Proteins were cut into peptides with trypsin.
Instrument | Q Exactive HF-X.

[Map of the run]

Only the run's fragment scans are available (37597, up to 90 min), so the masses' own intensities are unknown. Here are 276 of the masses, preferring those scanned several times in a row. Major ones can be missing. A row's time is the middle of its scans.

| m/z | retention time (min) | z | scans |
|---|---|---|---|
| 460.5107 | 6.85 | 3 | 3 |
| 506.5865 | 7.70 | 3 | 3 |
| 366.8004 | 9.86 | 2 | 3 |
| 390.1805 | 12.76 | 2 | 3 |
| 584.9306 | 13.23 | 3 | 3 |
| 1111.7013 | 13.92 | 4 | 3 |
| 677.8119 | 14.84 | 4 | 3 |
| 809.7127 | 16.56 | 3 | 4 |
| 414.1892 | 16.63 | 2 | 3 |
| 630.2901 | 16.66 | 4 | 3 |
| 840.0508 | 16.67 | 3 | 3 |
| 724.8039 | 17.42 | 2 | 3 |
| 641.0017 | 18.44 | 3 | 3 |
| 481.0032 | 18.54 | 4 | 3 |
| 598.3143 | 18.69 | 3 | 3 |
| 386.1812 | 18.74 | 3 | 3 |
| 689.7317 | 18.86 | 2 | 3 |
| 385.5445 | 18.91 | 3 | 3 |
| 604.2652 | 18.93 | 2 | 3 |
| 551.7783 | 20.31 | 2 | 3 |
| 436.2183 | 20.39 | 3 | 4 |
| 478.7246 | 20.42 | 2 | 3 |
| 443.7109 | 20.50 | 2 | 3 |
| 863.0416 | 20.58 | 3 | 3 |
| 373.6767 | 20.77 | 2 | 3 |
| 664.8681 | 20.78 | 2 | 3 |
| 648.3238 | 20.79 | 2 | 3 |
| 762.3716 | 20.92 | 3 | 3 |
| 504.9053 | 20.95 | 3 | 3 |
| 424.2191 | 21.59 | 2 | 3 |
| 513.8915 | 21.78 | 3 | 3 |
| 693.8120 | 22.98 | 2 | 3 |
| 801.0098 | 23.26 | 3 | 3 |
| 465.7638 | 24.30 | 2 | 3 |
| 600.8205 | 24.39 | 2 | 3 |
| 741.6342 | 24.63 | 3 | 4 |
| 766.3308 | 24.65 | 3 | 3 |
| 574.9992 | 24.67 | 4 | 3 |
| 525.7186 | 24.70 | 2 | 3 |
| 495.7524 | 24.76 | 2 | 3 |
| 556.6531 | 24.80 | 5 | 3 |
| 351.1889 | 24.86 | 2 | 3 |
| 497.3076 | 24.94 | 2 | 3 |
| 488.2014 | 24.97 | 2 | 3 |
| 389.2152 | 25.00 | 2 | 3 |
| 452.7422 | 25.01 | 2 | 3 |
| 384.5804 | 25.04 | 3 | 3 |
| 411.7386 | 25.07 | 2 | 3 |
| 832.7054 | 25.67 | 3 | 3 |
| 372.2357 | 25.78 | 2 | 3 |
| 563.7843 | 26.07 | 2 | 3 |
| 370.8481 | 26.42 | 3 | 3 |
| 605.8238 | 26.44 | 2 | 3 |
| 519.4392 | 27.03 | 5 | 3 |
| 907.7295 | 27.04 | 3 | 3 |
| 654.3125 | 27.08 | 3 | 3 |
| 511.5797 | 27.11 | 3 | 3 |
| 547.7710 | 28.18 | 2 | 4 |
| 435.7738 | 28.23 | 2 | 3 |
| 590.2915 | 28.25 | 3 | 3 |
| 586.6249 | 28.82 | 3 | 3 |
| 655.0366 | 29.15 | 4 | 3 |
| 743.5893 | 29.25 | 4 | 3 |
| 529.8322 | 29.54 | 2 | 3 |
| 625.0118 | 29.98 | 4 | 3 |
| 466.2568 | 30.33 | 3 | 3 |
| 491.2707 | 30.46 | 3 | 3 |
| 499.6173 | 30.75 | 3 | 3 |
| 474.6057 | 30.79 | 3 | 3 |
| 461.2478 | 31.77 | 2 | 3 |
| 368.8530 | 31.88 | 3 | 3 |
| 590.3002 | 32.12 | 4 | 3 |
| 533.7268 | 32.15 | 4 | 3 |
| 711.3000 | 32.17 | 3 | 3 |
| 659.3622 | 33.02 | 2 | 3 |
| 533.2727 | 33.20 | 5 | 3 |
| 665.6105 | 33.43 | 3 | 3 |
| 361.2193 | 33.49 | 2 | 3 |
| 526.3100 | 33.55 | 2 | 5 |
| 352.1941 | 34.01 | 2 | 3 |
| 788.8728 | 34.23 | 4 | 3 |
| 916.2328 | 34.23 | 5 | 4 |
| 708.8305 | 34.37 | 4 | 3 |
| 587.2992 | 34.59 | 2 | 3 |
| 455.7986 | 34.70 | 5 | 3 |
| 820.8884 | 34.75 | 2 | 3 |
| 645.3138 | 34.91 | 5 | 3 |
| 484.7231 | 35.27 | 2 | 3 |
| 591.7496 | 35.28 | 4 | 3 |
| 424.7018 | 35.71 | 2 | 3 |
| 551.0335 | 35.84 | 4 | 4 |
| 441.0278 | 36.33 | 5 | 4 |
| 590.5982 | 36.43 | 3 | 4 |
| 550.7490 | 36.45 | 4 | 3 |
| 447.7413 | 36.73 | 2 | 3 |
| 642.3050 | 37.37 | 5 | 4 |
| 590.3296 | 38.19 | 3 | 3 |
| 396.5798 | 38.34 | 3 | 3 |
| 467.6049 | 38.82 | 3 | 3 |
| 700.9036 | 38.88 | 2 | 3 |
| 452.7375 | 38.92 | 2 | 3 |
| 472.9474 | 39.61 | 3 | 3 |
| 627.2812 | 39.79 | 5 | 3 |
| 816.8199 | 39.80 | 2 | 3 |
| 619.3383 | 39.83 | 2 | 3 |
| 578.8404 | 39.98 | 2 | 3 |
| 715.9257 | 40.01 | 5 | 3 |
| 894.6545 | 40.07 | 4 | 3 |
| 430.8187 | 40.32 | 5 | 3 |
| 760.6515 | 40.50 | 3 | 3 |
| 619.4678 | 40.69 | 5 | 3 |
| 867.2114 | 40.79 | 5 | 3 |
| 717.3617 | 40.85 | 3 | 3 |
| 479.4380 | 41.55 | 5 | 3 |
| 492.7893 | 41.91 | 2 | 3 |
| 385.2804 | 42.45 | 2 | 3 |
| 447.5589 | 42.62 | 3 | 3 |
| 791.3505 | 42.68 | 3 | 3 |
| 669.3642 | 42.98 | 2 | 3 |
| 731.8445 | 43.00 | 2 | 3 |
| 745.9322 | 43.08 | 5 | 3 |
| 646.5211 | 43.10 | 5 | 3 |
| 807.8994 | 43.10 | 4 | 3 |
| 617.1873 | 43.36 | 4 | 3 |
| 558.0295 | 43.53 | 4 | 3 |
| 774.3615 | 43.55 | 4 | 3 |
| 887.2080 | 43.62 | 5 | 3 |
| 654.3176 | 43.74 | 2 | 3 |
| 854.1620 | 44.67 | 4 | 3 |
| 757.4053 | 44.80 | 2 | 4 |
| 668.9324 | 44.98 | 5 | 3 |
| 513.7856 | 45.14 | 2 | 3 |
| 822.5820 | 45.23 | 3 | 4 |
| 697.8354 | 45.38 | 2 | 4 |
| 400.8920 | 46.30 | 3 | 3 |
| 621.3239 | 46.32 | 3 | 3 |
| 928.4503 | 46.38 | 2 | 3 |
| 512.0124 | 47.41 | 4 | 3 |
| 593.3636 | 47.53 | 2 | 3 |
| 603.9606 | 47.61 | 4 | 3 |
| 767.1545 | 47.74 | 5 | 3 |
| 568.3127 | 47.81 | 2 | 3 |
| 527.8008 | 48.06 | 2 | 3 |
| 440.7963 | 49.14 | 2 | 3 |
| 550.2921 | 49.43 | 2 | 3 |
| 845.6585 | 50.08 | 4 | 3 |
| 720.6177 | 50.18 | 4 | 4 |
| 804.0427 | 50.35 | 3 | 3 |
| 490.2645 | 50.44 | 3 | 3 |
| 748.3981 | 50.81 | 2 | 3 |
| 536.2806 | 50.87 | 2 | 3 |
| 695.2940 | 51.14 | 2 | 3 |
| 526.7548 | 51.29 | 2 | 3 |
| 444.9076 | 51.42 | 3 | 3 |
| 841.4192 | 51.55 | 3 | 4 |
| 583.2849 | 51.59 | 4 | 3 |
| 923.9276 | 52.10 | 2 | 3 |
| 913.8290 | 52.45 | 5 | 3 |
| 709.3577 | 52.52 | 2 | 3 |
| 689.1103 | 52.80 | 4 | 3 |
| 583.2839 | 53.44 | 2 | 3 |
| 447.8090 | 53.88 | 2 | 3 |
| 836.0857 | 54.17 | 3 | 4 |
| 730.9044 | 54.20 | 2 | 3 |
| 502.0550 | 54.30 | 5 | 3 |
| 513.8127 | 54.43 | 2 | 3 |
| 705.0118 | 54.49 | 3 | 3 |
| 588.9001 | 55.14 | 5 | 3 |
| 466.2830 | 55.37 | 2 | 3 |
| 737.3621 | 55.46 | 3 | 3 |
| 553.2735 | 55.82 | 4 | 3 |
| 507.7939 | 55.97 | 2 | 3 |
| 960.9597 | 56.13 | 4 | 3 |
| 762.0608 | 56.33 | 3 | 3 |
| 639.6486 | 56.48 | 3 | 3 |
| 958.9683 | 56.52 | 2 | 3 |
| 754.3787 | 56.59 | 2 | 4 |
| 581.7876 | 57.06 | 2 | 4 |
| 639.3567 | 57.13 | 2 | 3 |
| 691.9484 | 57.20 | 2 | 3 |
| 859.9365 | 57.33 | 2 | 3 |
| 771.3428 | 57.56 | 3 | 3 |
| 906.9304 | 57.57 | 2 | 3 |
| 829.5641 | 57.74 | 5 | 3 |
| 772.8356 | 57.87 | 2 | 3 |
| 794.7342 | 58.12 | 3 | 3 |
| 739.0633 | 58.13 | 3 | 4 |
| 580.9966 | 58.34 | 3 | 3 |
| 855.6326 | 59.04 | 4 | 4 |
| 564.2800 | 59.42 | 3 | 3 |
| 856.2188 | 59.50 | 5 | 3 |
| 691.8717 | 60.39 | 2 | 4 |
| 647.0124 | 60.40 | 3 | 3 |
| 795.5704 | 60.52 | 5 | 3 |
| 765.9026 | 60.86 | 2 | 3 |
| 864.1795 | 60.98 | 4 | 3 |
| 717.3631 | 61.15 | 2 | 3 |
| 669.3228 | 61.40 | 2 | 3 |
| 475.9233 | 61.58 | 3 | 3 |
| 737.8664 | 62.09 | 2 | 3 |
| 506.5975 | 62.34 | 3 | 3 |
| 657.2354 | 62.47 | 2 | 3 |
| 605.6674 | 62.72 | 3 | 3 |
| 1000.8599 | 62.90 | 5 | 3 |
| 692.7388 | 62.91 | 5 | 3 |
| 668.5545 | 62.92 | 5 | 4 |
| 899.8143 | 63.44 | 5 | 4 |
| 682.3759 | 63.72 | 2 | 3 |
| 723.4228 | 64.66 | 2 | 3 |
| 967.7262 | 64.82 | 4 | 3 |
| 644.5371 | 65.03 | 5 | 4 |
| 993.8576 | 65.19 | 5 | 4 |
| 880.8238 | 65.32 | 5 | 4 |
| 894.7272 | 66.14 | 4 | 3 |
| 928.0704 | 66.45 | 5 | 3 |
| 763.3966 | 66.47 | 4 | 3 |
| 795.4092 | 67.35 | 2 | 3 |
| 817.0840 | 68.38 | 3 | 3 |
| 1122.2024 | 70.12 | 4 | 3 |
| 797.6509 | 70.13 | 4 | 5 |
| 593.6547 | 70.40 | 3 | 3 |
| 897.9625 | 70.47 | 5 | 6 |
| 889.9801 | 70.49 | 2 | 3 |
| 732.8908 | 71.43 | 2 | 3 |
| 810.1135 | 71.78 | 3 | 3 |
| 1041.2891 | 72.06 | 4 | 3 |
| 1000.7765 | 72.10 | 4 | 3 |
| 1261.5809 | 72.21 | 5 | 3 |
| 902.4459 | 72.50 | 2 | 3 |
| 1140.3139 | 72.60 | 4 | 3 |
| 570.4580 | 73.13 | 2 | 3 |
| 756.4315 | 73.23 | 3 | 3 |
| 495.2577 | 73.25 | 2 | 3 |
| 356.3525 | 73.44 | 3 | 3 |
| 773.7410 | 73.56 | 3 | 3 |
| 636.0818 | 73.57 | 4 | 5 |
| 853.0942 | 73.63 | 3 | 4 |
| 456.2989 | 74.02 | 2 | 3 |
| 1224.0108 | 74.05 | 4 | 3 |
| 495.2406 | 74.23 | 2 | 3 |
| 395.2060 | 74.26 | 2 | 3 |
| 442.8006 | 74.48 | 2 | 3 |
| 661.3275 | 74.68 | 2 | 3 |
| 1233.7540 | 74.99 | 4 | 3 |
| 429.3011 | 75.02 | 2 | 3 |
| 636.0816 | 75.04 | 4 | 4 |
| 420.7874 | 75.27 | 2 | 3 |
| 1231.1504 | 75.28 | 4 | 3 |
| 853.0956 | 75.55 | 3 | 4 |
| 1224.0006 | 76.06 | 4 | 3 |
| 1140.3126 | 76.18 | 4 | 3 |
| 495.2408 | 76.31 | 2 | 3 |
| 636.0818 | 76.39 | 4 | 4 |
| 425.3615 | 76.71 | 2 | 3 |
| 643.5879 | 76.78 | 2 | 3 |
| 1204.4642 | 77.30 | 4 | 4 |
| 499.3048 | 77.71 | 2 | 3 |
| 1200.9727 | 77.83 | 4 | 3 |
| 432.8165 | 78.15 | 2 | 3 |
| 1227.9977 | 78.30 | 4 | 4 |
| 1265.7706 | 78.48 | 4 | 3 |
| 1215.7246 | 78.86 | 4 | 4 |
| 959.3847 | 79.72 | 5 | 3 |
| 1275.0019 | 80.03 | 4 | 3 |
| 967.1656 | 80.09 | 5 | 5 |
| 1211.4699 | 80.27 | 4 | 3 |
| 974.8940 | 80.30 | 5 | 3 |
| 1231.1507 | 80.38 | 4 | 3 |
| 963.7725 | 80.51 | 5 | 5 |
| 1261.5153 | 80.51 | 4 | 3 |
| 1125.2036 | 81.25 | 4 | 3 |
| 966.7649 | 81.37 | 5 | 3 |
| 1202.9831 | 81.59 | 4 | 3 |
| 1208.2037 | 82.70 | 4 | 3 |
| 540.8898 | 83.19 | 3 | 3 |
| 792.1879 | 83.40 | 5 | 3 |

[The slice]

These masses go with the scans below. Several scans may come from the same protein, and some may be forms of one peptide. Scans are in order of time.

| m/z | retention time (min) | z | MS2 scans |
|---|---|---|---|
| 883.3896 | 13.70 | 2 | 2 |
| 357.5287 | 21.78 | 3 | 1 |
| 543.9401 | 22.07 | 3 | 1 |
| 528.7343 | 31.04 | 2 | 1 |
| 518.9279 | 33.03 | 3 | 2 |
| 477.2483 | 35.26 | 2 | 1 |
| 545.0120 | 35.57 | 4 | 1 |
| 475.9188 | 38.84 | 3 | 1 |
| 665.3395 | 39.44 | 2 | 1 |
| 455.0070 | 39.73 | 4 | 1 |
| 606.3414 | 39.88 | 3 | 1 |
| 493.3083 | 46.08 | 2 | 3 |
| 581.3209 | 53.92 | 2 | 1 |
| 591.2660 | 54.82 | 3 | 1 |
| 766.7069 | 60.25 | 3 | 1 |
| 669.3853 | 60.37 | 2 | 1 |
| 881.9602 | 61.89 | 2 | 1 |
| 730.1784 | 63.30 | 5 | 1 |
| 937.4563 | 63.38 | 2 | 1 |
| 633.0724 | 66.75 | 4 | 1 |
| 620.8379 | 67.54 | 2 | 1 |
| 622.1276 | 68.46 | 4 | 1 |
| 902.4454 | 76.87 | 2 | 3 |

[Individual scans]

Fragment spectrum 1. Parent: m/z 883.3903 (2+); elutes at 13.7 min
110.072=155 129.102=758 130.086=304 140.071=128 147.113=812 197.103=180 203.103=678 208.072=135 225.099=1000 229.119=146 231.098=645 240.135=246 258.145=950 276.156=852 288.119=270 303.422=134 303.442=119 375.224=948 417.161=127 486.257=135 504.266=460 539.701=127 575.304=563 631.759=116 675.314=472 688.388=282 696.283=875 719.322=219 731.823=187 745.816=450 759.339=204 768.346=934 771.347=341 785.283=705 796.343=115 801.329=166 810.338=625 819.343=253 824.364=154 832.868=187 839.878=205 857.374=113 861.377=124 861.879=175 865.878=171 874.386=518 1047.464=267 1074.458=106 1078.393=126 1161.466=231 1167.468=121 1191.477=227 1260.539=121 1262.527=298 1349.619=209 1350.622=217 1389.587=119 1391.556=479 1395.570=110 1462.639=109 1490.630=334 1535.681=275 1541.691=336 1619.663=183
Shortlist:
* KRSEDESDAEDEVEK - 90%
Ions assigned:
y2-H2O	258.145
y3	375.224
b12++	696.283
y2	276.156
y1	147.113
y1-H2O	129.102
b14++	810.338
parent-H2O++	874.386
b12	1391.556
y4	504.266
b13++	745.816
b13	1490.630
y1-NH3	130.086
y14++	819.343
b14	1619.663
b14-H2O++	801.329
internal EV	229.119
y4-H2O	486.257
b11++	631.759
a13	1462.639

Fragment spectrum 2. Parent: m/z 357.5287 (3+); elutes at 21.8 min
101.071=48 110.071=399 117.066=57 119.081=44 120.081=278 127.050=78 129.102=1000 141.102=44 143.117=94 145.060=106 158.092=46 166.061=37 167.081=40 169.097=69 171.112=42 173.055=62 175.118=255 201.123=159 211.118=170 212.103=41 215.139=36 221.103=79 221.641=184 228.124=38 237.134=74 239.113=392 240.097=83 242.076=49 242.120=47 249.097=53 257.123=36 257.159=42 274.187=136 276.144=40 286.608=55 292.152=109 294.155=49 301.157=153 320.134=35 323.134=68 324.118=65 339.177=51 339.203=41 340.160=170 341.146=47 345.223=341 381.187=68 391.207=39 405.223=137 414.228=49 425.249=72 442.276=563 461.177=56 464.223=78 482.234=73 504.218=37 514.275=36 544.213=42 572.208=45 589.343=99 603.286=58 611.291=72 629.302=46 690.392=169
Shortlist:
* SGVHTFPAVR - 99%
Ions assigned:
y4	442.276
imm(H)	110.071
internal HT	239.113
y3	345.223
imm(F)	120.081
y1	175.118
y4++	221.641
internal HT-CO	211.118
y6	690.392
y7-H2O++	405.223
y2	274.187
b2	145.060
y5	589.343
internal AV-CO	143.117
internal HT-H2O	221.103
b2-H2O	127.050
b5-H2O	464.223
internal VH	237.134
b5	482.234
b6-H2O	611.291
y4-NH3	425.249
internal PA	169.097
b4	381.187
a2	117.066
y7++	414.228
internal GVH	294.155
b6	629.302
y1-NH3	158.092
internal PA-CO	141.102
y2-NH3	257.159
internal AV	171.112

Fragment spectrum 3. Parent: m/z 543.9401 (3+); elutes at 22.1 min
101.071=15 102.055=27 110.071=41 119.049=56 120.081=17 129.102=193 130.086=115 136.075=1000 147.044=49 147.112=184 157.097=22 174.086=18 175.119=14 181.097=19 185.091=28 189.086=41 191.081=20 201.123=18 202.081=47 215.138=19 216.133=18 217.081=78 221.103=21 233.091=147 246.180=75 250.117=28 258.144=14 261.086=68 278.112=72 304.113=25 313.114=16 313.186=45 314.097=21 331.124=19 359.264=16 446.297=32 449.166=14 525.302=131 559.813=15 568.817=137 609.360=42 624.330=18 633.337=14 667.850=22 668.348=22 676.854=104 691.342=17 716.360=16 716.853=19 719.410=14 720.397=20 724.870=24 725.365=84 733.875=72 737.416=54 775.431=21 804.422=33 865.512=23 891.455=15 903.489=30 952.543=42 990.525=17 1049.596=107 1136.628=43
Shortlist:
* YNSESPSKQYSLVK - 99%
Ions assigned:
imm(Y)	136.075
y1-H2O	129.102
y1	147.112
y10++	568.817
y9++	525.302
y1-NH3	130.086
y9	1049.596
y12++	676.854
y13-NH3++	725.365
internal SE	217.081
y2	246.180
b2	278.112
y13++	733.875
b2-NH3	261.086
y6	737.416
internal NS	202.081
internal PSK	313.186
y10	1136.628
y5	609.360
y8	952.543
internal SE-CO	189.086
y4	446.297
a2	250.117
internal SP	185.091
imm(E)	102.055
internal SES	304.113
y13-H2O++	724.870
y7	865.512
internal SP-CO	157.097
y12-H2O++ M+1	668.348
y12-H2O++	667.850
y6-NH3	720.397
y4-NH3++	215.138
internal NSE	331.124
internal SL	201.123
internal NS-CO	174.086
internal SK	216.133
y11-H2O++	624.330
internal PSKQYS	691.342
y3	359.264
internal NSE-H2O	313.114
imm(Q)	101.071
y10-H2O++	559.813
y11++	633.337
y6-H2O	719.410

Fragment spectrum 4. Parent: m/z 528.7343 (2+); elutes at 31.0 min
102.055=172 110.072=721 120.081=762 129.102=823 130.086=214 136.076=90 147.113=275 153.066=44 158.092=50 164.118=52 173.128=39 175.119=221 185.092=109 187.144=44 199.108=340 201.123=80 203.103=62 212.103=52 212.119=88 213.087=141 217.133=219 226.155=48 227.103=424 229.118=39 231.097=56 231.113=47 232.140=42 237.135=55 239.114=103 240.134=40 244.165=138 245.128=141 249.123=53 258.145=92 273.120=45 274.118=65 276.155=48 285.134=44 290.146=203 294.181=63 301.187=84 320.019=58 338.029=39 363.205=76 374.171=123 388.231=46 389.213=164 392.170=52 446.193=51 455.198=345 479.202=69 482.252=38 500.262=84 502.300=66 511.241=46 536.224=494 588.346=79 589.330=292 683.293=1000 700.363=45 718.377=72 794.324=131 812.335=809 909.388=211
Shortlist:
* FPEFGSC[Carbamidomethyl]GR - 99%
Ions assigned:
y6	683.293
y7	812.335
imm(F)	120.081
y5	536.224
internal PE	227.103
y8++	455.198
internal PE-CO	199.108
y1	175.119
a2	217.133
y8	909.388
imm(E)	102.055
b2	245.128
y7-H2O	794.324
b3	374.171
y4	479.202
y4-H2O++	231.097
y3	392.170
y8-H2O++	446.193
y1-NH3	158.092
y2	232.140

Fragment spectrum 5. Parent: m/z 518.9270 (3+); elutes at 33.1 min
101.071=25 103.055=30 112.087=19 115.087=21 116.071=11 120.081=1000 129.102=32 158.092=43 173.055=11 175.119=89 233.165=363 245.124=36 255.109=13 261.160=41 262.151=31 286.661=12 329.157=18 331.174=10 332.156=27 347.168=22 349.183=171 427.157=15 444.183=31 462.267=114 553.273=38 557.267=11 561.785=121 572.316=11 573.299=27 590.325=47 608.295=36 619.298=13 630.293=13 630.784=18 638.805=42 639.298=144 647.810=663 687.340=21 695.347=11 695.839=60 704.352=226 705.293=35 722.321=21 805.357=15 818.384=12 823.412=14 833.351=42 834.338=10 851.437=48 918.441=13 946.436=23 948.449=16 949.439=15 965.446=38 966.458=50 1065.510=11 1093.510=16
Shortlist:
* FLGDRDFNQLSSR - 99%
Ions assigned:
imm(F)	120.081
y11++	647.810
a2	233.165
y12++	704.352
y3	349.183
y11-NH3++	639.298
y9++	561.785
y4	462.267
y1	175.119
y12-NH3++	695.839
y8	966.458
y7	851.437
y5	590.325
y1-NH3	158.092
b11-NH3++	638.805
b2	261.160
y9-NH3++	553.273
b8	965.446
y2-NH3	245.124
y2	262.151
internal GDRD	444.183
y5-NH3	573.299
y3-NH3	332.156
imm(Q)	101.071
y6-NH3	687.340
imm(R-NH3)	112.087
internal GDR	329.157
b9	1093.510
y8-H2O	948.449
y8-NH3	949.439
y10++	619.298
y5-H2O++	286.661
y5-H2O	572.316
y12-H2O++	695.347
a9	1065.510
internal GD	173.055
y3-H2O	331.174

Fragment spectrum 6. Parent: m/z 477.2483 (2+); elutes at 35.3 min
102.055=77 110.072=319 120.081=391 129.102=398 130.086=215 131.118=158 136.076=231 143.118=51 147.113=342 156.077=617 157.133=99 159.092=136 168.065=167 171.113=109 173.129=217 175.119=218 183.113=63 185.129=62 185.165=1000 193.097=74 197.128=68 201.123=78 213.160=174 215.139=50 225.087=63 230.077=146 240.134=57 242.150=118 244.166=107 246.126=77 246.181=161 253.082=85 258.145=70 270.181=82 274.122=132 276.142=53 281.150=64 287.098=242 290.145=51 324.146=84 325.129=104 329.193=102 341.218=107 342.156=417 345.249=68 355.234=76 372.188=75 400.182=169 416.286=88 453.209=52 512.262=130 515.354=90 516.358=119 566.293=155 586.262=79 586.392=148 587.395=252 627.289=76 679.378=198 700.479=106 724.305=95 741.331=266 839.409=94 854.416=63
Shortlist:
* VINDGLWH - 99%
Ions assigned:
a2	185.165
y1	156.077
y2	342.156
imm(H)	110.072
y6	741.331
internal NDG	287.098
b2	213.160
internal INDG	400.182
imm(W)	159.092
y4	512.262
y6-NH3	724.305
y2-H2O	324.146
y5	627.289
y7	854.416

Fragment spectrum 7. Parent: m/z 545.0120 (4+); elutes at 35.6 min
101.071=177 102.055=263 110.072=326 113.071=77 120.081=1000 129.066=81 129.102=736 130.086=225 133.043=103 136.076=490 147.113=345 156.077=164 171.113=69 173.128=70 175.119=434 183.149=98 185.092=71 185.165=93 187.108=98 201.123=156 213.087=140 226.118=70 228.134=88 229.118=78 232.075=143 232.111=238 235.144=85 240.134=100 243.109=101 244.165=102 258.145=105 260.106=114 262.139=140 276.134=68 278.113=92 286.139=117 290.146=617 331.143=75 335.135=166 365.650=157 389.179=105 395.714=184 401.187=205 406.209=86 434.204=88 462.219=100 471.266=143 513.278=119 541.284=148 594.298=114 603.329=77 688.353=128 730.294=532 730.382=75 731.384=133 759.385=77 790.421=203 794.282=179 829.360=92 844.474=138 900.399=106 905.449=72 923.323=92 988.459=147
Shortlist:
* SC[Carbamidomethyl]RPNDVAC[Carbamidomethyl]VLDPVHTISH - 90%
Ions assigned:
b6	730.294
imm(H)	110.072
y7	790.421
y7++	395.714
y1	156.077
b6++	365.650
y5	594.298
b8	900.399
imm(C(cam))	133.043
y2	243.109
b7	829.360
y8	905.449

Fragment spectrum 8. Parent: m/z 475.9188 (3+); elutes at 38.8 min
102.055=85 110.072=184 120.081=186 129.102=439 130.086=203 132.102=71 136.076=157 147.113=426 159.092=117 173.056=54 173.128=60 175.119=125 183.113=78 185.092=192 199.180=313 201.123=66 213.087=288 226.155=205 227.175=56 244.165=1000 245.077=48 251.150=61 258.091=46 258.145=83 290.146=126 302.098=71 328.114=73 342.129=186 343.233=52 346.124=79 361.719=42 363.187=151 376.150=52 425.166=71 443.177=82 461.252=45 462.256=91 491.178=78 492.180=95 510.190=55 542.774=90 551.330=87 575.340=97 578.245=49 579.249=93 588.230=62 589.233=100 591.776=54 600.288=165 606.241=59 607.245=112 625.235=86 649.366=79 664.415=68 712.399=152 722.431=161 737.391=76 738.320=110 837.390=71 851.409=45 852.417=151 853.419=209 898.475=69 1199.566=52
Shortlist:
* ILN[Deamidated]GEWHLVSEK - 99%
Ions assigned:
y1-H2O	129.102
y1	147.113
a2	199.180
y1-NH3	130.086
imm(H)	110.072
y10++	600.288
y6	712.399
y3	363.187
imm(W)	159.092
y5	575.340
y4	462.256
y9++	542.774
imm(E)	102.055
y2-H2O	258.145
internal N[Deamidated]GE	302.098
y7	898.475
b2	227.175
y10-NH3++	591.776
y10	1199.566
b7	851.409

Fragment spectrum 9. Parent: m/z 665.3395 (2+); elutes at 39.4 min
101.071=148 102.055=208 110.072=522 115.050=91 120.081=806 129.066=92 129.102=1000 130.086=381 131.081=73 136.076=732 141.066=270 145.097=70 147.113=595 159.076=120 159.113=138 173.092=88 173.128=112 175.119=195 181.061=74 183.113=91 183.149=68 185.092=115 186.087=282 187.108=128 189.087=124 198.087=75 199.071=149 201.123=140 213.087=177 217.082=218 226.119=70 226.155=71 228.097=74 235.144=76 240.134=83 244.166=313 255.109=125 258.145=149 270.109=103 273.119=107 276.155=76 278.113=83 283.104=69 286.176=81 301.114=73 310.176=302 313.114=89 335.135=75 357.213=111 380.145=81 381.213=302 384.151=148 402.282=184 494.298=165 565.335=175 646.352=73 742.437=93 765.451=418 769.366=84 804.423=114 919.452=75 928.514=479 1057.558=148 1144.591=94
Shortlist:
* GGASEYVTALAYK - 99%
Ions assigned:
y1-H2O	129.102
imm(Y)	136.076
y1	147.113
y8	928.514
y7	765.451
y1-NH3	130.086
y2	310.176
y3	381.213
b3	186.087
imm(E)	102.055
y5	565.335
y4	494.298
y9	1057.558
b5-H2O	384.151
b4-H2O	255.109
internal TALA	357.213
b4	273.119
y10	1144.591
b2	115.050
internal SEY	380.145
internal TAL	286.176

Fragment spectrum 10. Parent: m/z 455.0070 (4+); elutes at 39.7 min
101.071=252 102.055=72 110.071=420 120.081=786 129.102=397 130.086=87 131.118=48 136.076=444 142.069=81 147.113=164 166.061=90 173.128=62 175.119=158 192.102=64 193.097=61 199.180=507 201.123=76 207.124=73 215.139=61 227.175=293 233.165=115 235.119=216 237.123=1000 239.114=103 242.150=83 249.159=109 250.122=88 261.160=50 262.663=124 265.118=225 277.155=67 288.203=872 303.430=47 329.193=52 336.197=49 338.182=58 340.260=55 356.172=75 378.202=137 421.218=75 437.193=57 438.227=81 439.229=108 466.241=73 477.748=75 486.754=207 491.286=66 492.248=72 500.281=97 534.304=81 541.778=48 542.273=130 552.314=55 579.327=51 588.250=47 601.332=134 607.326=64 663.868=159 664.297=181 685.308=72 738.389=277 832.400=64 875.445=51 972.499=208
Shortlist:
* TYLLLIQPHHTPDLR - 99%
Ions assigned:
a2	237.123
y2	288.203
internal LL-CO	199.180
imm(Y)	136.076
imm(H)	110.071
internal LL	227.175
y6	738.389
imm(Q)	101.071
b2	265.118
internal PH	235.119
y8	972.499
y8++	486.754
y11++	663.868
y1	175.119
b3	378.202
y5	601.332
y9-NH3++	542.273
internal YL-CO	249.159
internal HT	239.114
y4	500.281
internal IQ	242.150
y7++	438.227
y8-H2O++	477.748
internal PH-CO	207.124
internal PHHTPD	685.308
internal YL	277.155
b4	491.286
y10++	607.326
internal LLL	340.260
y7	875.445
y9-H2O++	541.778

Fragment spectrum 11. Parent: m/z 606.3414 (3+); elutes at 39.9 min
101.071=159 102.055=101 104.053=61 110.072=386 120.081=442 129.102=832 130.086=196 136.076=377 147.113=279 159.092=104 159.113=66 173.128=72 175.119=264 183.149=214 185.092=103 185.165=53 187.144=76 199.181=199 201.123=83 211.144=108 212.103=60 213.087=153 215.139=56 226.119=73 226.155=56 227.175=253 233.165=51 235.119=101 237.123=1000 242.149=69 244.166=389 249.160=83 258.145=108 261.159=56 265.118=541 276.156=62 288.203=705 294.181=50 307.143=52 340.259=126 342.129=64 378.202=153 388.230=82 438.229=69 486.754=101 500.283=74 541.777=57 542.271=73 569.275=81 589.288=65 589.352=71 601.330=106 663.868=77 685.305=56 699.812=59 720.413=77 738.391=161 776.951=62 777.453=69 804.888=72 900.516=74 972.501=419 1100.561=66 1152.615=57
Same neutral mass as scan 10, in a different charge state and at about the same time. Shared peaks include scan 10's y2, y4, y5, y6, y7++, y8, y8++ and y11++.
Shortlist:
* TYLLLIQPHHTPDLR - 99%
Ions assigned:
a2	237.123
y2	288.203
b2	265.118
y8	972.501
imm(H)	110.072
imm(Y)	136.076
y1	175.119
internal LL	227.175
internal LL-CO	199.181
y6	738.391
imm(Q)	101.071
b3	378.202
internal PD	213.087
internal LLL	340.259
y5	601.330
internal PD-CO	185.092
internal PH	235.119
y8++	486.754
y12++	720.413
y11++	663.868
y4	500.283
internal QP	226.119
y9-NH3++	542.271
y7++	438.229
internal IQ	242.149
y13++ M+1	777.453
y9	1100.561
y13++	776.951
y9-H2O++	541.777
internal PHHTPD	685.305

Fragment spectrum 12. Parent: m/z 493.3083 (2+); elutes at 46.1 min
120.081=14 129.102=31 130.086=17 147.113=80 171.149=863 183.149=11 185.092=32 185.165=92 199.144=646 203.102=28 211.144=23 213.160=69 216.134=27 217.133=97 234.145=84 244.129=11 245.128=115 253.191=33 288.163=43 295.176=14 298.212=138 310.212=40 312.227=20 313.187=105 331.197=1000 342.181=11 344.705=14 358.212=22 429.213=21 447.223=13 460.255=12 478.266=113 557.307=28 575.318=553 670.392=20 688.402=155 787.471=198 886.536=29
Shortlist:
* VVVLPFPSK - 99%
Ions assigned:
y3	331.197
a2	171.149
b2	199.144
y5	575.318
y7	787.471
y6	688.402
b3	298.212
internal PF	245.128
y4	478.266
y3-H2O	313.187
internal PF-CO	217.133
internal VL-CO	185.165
y2	234.145
y1	147.113
internal VL	213.160
y5++	288.163
internal VLP	310.212
internal PS	185.092
y1-H2O	129.102
y8	886.536
y5-H2O	557.307
y2-H2O	216.134
internal LP	211.144
internal LPF	358.212
internal PFPS	429.213
internal VVL	312.227
y6-H2O	670.392
y1-NH3	130.086
imm(F)	120.081
y6++	344.705
y4-H2O	460.255
internal PFP	342.181
internal LP-CO	183.149

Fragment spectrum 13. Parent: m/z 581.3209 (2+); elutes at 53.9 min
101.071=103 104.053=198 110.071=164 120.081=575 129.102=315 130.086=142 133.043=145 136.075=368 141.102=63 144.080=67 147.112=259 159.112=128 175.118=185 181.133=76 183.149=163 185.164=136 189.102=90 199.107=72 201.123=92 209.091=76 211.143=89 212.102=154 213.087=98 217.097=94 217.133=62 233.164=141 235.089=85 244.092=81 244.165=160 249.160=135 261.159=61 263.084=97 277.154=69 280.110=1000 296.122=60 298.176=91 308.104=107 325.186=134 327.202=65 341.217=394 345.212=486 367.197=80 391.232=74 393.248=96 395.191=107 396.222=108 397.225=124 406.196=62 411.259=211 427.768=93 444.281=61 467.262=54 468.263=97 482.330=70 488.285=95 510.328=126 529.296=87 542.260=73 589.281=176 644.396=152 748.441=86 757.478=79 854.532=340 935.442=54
Shortlist:
* C[Carbamidomethyl]FPLSLVPTK - 99%
Ions assigned:
a2	280.110
imm(F)	120.081
y3	345.212
y8	854.532
y1-H2O	129.102
y1	147.112
internal PLSL	411.259
y6	644.396
a1	133.043
y1-NH3	130.086
internal PLSLV	510.328
b2	308.104
y8++	427.768
internal PLS	298.176
y7	757.478
y3-H2O	327.202
y4	444.281

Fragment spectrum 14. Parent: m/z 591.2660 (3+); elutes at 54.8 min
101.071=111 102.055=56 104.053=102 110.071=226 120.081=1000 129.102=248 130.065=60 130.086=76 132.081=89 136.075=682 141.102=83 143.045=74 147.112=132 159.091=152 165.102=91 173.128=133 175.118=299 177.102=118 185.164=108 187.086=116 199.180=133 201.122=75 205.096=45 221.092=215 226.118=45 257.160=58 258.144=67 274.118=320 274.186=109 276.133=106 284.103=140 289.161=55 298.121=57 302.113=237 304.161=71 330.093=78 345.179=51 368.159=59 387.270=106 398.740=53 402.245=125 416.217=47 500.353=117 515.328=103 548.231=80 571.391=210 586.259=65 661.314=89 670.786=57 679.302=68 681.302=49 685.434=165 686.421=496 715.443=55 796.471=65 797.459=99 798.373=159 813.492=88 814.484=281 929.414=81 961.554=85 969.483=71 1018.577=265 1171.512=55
Shortlist:
* DWIWNQMHIDEER - 99%
Ions assigned:
a2	274.118
y1	175.118
b2	302.113
imm(H)	110.071
y6	798.373
imm(W)	159.091
b2-H2O	284.103
imm(Q)	101.071
imm(M)	104.053
y5	661.314
y7	929.414
y4	548.231
y2	304.161
y10++	679.302
y9++	586.259
y10-NH3++	670.786
imm(E)	102.055
y9	1171.512

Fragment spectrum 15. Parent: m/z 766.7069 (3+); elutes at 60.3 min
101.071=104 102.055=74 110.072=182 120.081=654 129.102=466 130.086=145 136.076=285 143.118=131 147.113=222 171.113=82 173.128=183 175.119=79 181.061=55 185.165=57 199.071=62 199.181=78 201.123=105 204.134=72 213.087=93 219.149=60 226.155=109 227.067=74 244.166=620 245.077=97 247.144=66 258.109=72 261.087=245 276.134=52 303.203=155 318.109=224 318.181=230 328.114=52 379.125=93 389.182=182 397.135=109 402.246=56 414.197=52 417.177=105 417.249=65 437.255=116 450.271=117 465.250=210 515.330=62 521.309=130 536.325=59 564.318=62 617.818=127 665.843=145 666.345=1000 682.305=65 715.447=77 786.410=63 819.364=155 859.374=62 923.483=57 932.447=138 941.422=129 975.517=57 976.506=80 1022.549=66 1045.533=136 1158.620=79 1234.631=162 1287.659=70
Shortlist:
* EDTSFFGVQEIIIHDQYEK - 99%
Ions assigned:
imm(F)	120.081
y1-H2O	129.102
imm(Y)	136.076
y1	147.113
imm(H)	110.072
y6	819.364
y1-NH3	130.086
y7	932.447
y8	1045.533
imm(Q)	101.071
b2	245.077
y9	1158.620
a1	102.055
b2-H2O	227.067
y10	1287.659
y5	682.305
y13++	786.410
b3-H2O	328.114
internal GVQE	414.197

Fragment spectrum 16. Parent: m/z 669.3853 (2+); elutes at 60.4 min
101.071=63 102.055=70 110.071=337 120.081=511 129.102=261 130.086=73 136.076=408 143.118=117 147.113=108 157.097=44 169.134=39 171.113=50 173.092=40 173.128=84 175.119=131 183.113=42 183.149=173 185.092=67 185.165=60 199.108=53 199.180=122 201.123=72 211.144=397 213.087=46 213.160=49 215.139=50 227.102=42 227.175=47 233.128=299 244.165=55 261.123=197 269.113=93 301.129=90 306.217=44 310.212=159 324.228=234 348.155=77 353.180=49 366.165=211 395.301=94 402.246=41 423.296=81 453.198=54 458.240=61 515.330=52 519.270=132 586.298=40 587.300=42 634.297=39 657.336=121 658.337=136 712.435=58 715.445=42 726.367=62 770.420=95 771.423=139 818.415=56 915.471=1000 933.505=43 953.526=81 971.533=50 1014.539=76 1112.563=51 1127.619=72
Shortlist:
* LPLVPALDAC[Carbamidomethyl]LR - 99%
Ions assigned:
y8	915.471
b2	211.144
b3	324.228
a2	183.149
internal PLV	310.212
y4	519.270
y1	175.119
a4	395.301
b4	423.296
y9	1014.539
y10	1127.619
y8++	458.240
y7	818.415
b3-H2O	306.217
y5	634.297

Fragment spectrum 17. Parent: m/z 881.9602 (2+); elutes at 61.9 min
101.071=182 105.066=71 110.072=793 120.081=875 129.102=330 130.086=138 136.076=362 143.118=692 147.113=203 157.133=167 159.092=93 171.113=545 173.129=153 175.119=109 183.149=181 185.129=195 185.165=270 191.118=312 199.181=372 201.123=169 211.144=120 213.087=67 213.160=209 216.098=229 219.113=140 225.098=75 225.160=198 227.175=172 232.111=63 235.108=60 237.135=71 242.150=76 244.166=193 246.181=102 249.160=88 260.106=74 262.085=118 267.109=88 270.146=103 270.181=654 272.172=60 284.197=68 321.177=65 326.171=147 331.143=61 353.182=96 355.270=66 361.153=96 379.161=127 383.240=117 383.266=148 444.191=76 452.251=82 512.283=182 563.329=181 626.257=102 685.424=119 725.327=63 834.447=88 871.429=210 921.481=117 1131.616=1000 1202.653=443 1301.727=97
Shortlist:
* SLTC[Carbamidomethyl]VAPLSGVDFQLR - 98%
Ions assigned:
y10	1131.616
imm(F)	120.081
y11	1202.653
imm(Q)	101.071
y4	563.329
b2	201.123
a2	173.129
y8	921.481
y1	175.119
y12	1301.727
internal TC[Carbamidomethyl]V	361.153
y7	834.447
b4-H2O	444.191
internal C[Carbamidomethyl]VA	331.143

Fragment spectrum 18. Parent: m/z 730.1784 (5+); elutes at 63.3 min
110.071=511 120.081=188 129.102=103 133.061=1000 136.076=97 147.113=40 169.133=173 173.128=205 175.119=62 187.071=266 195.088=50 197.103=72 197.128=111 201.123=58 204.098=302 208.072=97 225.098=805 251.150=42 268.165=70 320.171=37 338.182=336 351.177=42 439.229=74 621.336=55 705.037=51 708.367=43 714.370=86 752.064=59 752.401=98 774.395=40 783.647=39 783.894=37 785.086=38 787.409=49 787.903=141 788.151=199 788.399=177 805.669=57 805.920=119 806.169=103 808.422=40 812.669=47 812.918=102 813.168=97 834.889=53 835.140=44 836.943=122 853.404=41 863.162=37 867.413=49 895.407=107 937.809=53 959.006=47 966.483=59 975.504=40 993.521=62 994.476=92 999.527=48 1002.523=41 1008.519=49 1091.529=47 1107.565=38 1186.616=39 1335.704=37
Shortlist:
* SHLTSISVFVDHHLVPSFHLVAFYYHGGVPVAN - 90%
Ions assigned:
y1	133.061
b2	225.098
imm(H)	110.071
b3	338.182
y2	204.098
y2-NH3	187.071
internal SI-CO	173.128
imm(F)	120.081
internal VP-CO	169.133
b15++	836.943
internal VP	197.128
b20+++ M+1	752.401
imm(Y)	136.076
b19+++	714.370
b4	439.229
a2	197.103
internal PVA	268.165
b18-H2O++	993.521
b20+++	752.064
internal SI	201.123
b6-H2O	621.336
internal HG	195.088
b14++	787.409
b7-H2O	708.367
internal HL	251.150
internal HGGV	351.177
b18++	1002.523
b11	1186.616
b21+++	785.086

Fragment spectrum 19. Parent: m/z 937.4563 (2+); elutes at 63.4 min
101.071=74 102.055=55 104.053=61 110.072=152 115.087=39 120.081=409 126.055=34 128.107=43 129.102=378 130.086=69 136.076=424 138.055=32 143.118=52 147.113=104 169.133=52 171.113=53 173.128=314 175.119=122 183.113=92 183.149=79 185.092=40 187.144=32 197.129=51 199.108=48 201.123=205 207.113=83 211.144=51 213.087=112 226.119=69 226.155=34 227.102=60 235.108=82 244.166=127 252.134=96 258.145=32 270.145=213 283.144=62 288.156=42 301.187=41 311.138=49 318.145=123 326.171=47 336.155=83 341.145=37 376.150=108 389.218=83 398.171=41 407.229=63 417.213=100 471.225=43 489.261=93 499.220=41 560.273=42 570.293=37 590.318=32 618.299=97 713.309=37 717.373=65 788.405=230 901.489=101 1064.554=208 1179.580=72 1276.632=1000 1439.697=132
Shortlist:
* VTSFYPDYIAVEWQR - 99%
Ions assigned:
y10	1276.632
imm(Y)	136.076
imm(F)	120.081
a2	173.128
y6	788.405
b3-H2O	270.145
y8	1064.554
b2	201.123
y11	1439.697
internal TSF-H2O	318.145
y1	175.119
internal PD	213.087
internal YPD	376.150
y7	901.489
b4-H2O	417.213
y4	618.299
y3	489.261
b2-H2O	183.113
internal TSF	336.155
internal SF-CO	207.113
internal SF	235.108
imm(Q)	101.071
y9	1179.580
y5	717.373
internal FY-CO	283.144
imm(E)	102.055
internal AV	171.113
internal AV-CO	143.118
internal FY	311.138
internal PDYIA	560.273
b3	288.156
internal SFY	398.171
internal TSFY	499.220
internal PD-CO	185.092

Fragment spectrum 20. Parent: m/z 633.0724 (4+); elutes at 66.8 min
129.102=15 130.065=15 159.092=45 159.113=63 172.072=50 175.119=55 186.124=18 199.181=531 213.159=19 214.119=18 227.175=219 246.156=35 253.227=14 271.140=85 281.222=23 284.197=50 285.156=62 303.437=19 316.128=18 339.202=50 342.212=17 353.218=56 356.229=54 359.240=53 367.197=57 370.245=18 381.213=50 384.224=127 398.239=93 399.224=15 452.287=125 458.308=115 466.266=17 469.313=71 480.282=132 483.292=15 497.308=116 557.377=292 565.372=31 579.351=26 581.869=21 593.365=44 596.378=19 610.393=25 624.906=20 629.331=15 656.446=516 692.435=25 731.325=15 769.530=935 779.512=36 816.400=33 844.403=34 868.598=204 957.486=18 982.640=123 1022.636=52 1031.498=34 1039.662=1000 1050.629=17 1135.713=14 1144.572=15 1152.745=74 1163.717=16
Shortlist:
* SVDGKEDLIWELLSQAQEHFGK - 90%
Ions assigned:
a2	159.113
imm(W)	159.092
b8	844.403
y9	1031.498
y7	816.400
y2-H2O	186.124
b9	957.486
y11++	629.331
y1-H2O	129.102
b7	731.325
y10	1144.572
Probably mixed in: LLGNVLVVVLAR (2+), giving y1 175.119, b2 227.175, y2 246.156, b3 284.197, y3 359.240, b4 398.239, y4 458.308, b5 497.308, y5 557.377, b6 610.393, y6 656.446, y7 769.530, y8 868.598, y9 982.640, y10 1039.662, y11 1152.745

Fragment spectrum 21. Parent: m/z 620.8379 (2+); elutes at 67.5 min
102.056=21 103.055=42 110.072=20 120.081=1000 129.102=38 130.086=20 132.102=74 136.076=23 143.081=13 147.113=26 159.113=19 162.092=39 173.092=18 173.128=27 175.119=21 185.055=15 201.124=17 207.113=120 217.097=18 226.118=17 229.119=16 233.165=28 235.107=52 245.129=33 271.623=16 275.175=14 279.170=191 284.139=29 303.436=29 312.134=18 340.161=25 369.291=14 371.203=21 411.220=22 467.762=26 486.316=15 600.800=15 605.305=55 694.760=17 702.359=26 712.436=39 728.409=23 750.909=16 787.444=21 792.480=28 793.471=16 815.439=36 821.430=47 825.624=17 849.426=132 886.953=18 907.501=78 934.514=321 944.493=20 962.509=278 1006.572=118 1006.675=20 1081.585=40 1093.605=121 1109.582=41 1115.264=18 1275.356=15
Shortlist:
* FSVDRPFLFL - 99%
Ions assigned:
imm(F)	120.081
a8	934.514
b8	962.509
y2	279.170
b7	849.426
y9	1093.605
a2	207.113
y8	1006.572
y7	907.501
y1	132.102
b5	605.305
b2	235.107
a7	821.430
b9	1109.582
a9	1081.585
internal PF	245.129
y6	792.480
b6	702.359
internal VDR	371.203
b8-H2O	944.493
b2-H2O	217.097

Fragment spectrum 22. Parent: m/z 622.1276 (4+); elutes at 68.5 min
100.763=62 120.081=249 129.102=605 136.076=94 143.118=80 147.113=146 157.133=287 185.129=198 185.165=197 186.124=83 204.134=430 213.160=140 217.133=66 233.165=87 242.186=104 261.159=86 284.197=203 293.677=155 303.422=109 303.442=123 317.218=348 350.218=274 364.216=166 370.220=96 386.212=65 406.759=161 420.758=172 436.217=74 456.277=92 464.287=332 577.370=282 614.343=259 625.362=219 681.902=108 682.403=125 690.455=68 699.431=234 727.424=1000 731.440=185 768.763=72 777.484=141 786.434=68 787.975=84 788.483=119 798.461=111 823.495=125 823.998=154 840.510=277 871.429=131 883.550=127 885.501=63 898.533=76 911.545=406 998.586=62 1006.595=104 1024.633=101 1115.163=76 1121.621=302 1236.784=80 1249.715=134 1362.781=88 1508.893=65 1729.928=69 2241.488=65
Shortlist:
* VNRPFLIAIVLKDTQSIIFLGK - 99%
Ions assigned:
b6	727.424
y1-H2O	129.102
y2	204.134
b8	911.545
y3	317.218
y4	464.287
y10	1121.621
internal IA-CO	157.133
y5	577.370
b7	840.510
b5	614.343
imm(F)	120.081
a6	699.431
y11++	625.362
internal AIV	284.197
internal IA	185.129
internal IV-CO	185.165
y13++	731.440
b7++	420.758
b6++	364.216
y15++ M+1	823.998
y1	147.113
y7	777.484
internal IV	213.160
y11	1249.715
a8	883.550
y15++	823.495
y12++ M+1	682.403
y14++ M+1	788.483
y12++	681.902
internal LK	242.186
y9	1006.595
b9	1024.633
b3	370.220
b8++	456.277
internal FL-CO	233.165
internal FL	261.159
y14++	787.975
a2	186.124
b11	1236.784
b16++	898.533
y6	690.455

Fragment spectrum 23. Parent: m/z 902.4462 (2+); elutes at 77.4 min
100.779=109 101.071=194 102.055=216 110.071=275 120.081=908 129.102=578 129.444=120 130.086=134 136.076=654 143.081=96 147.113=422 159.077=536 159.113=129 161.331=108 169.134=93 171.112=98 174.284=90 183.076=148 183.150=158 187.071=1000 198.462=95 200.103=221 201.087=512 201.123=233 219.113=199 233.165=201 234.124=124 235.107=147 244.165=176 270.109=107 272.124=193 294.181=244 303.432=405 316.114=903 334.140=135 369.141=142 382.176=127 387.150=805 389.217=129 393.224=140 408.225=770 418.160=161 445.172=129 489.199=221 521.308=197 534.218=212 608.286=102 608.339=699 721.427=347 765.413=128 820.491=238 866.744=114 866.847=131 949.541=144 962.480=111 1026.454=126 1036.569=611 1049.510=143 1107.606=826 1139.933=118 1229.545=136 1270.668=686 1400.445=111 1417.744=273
Shortlist:
* DAEAFYASEVLSINFK - 99%
Ions assigned:
b2	187.071
imm(F)	120.081
b3	316.114
y10	1107.606
b4	387.150
y3	408.225
y5	608.339
y11	1270.668
imm(Y)	136.076
y9	1036.569
y1-H2O	129.102
a2	159.077
internal AE	201.087
y1	147.113
y6	721.427
y12	1417.744
y2	294.181
y7	820.491
internal LS	201.123
imm(E)	102.055
b5	534.218
internal AF	219.113
y4	521.308
internal AEA	272.124
internal AE-H2O	183.076
internal YA	235.107
y8	949.541
b4-H2O	369.141
y1-NH3	130.086
internal AFY	382.176

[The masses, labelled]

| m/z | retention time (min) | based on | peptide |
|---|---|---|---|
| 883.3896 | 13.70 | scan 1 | KRSEDESDAEDEVEK |
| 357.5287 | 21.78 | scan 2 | SGVHTFPAVR |
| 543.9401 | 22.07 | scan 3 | YNSESPSKQYSLVK |
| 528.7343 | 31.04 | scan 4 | FPEFGSC[Carbamidomethyl]GR |
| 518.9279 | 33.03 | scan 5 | FLGDRDFNQLSSR |
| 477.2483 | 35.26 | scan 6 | VINDGLWH |
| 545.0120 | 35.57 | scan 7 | SC[Carbamidomethyl]RPNDVAC[Carbamidomethyl]VLDPVHTISH |
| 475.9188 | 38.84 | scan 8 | ILN[Deamidated]GEWHLVSEK |
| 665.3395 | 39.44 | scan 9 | GGASEYVTALAYK |
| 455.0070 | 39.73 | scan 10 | TYLLLIQPHHTPDLR |
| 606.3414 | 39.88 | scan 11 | TYLLLIQPHHTPDLR |
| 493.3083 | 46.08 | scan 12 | VVVLPFPSK |
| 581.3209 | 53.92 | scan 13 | C[Carbamidomethyl]FPLSLVPTK |
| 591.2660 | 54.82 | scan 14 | DWIWNQMHIDEER |
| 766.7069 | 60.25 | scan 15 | EDTSFFGVQEIIIHDQYEK |
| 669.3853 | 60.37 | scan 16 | LPLVPALDAC[Carbamidomethyl]LR |
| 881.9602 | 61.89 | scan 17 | SLTC[Carbamidomethyl]VAPLSGVDFQLR |
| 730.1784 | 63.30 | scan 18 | SHLTSISVFVDHHLVPSFHLVAFYYHGGVPVAN |
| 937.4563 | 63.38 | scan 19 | VTSFYPDYIAVEWQR |
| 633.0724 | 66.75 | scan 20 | SVDGKEDLIWELLSQAQEHFGK |
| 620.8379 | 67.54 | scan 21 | FSVDRPFLFL |
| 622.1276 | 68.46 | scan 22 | VNRPFLIAIVLKDTQSIIFLGK |
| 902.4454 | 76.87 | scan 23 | DAEAFYASEVLSINFK |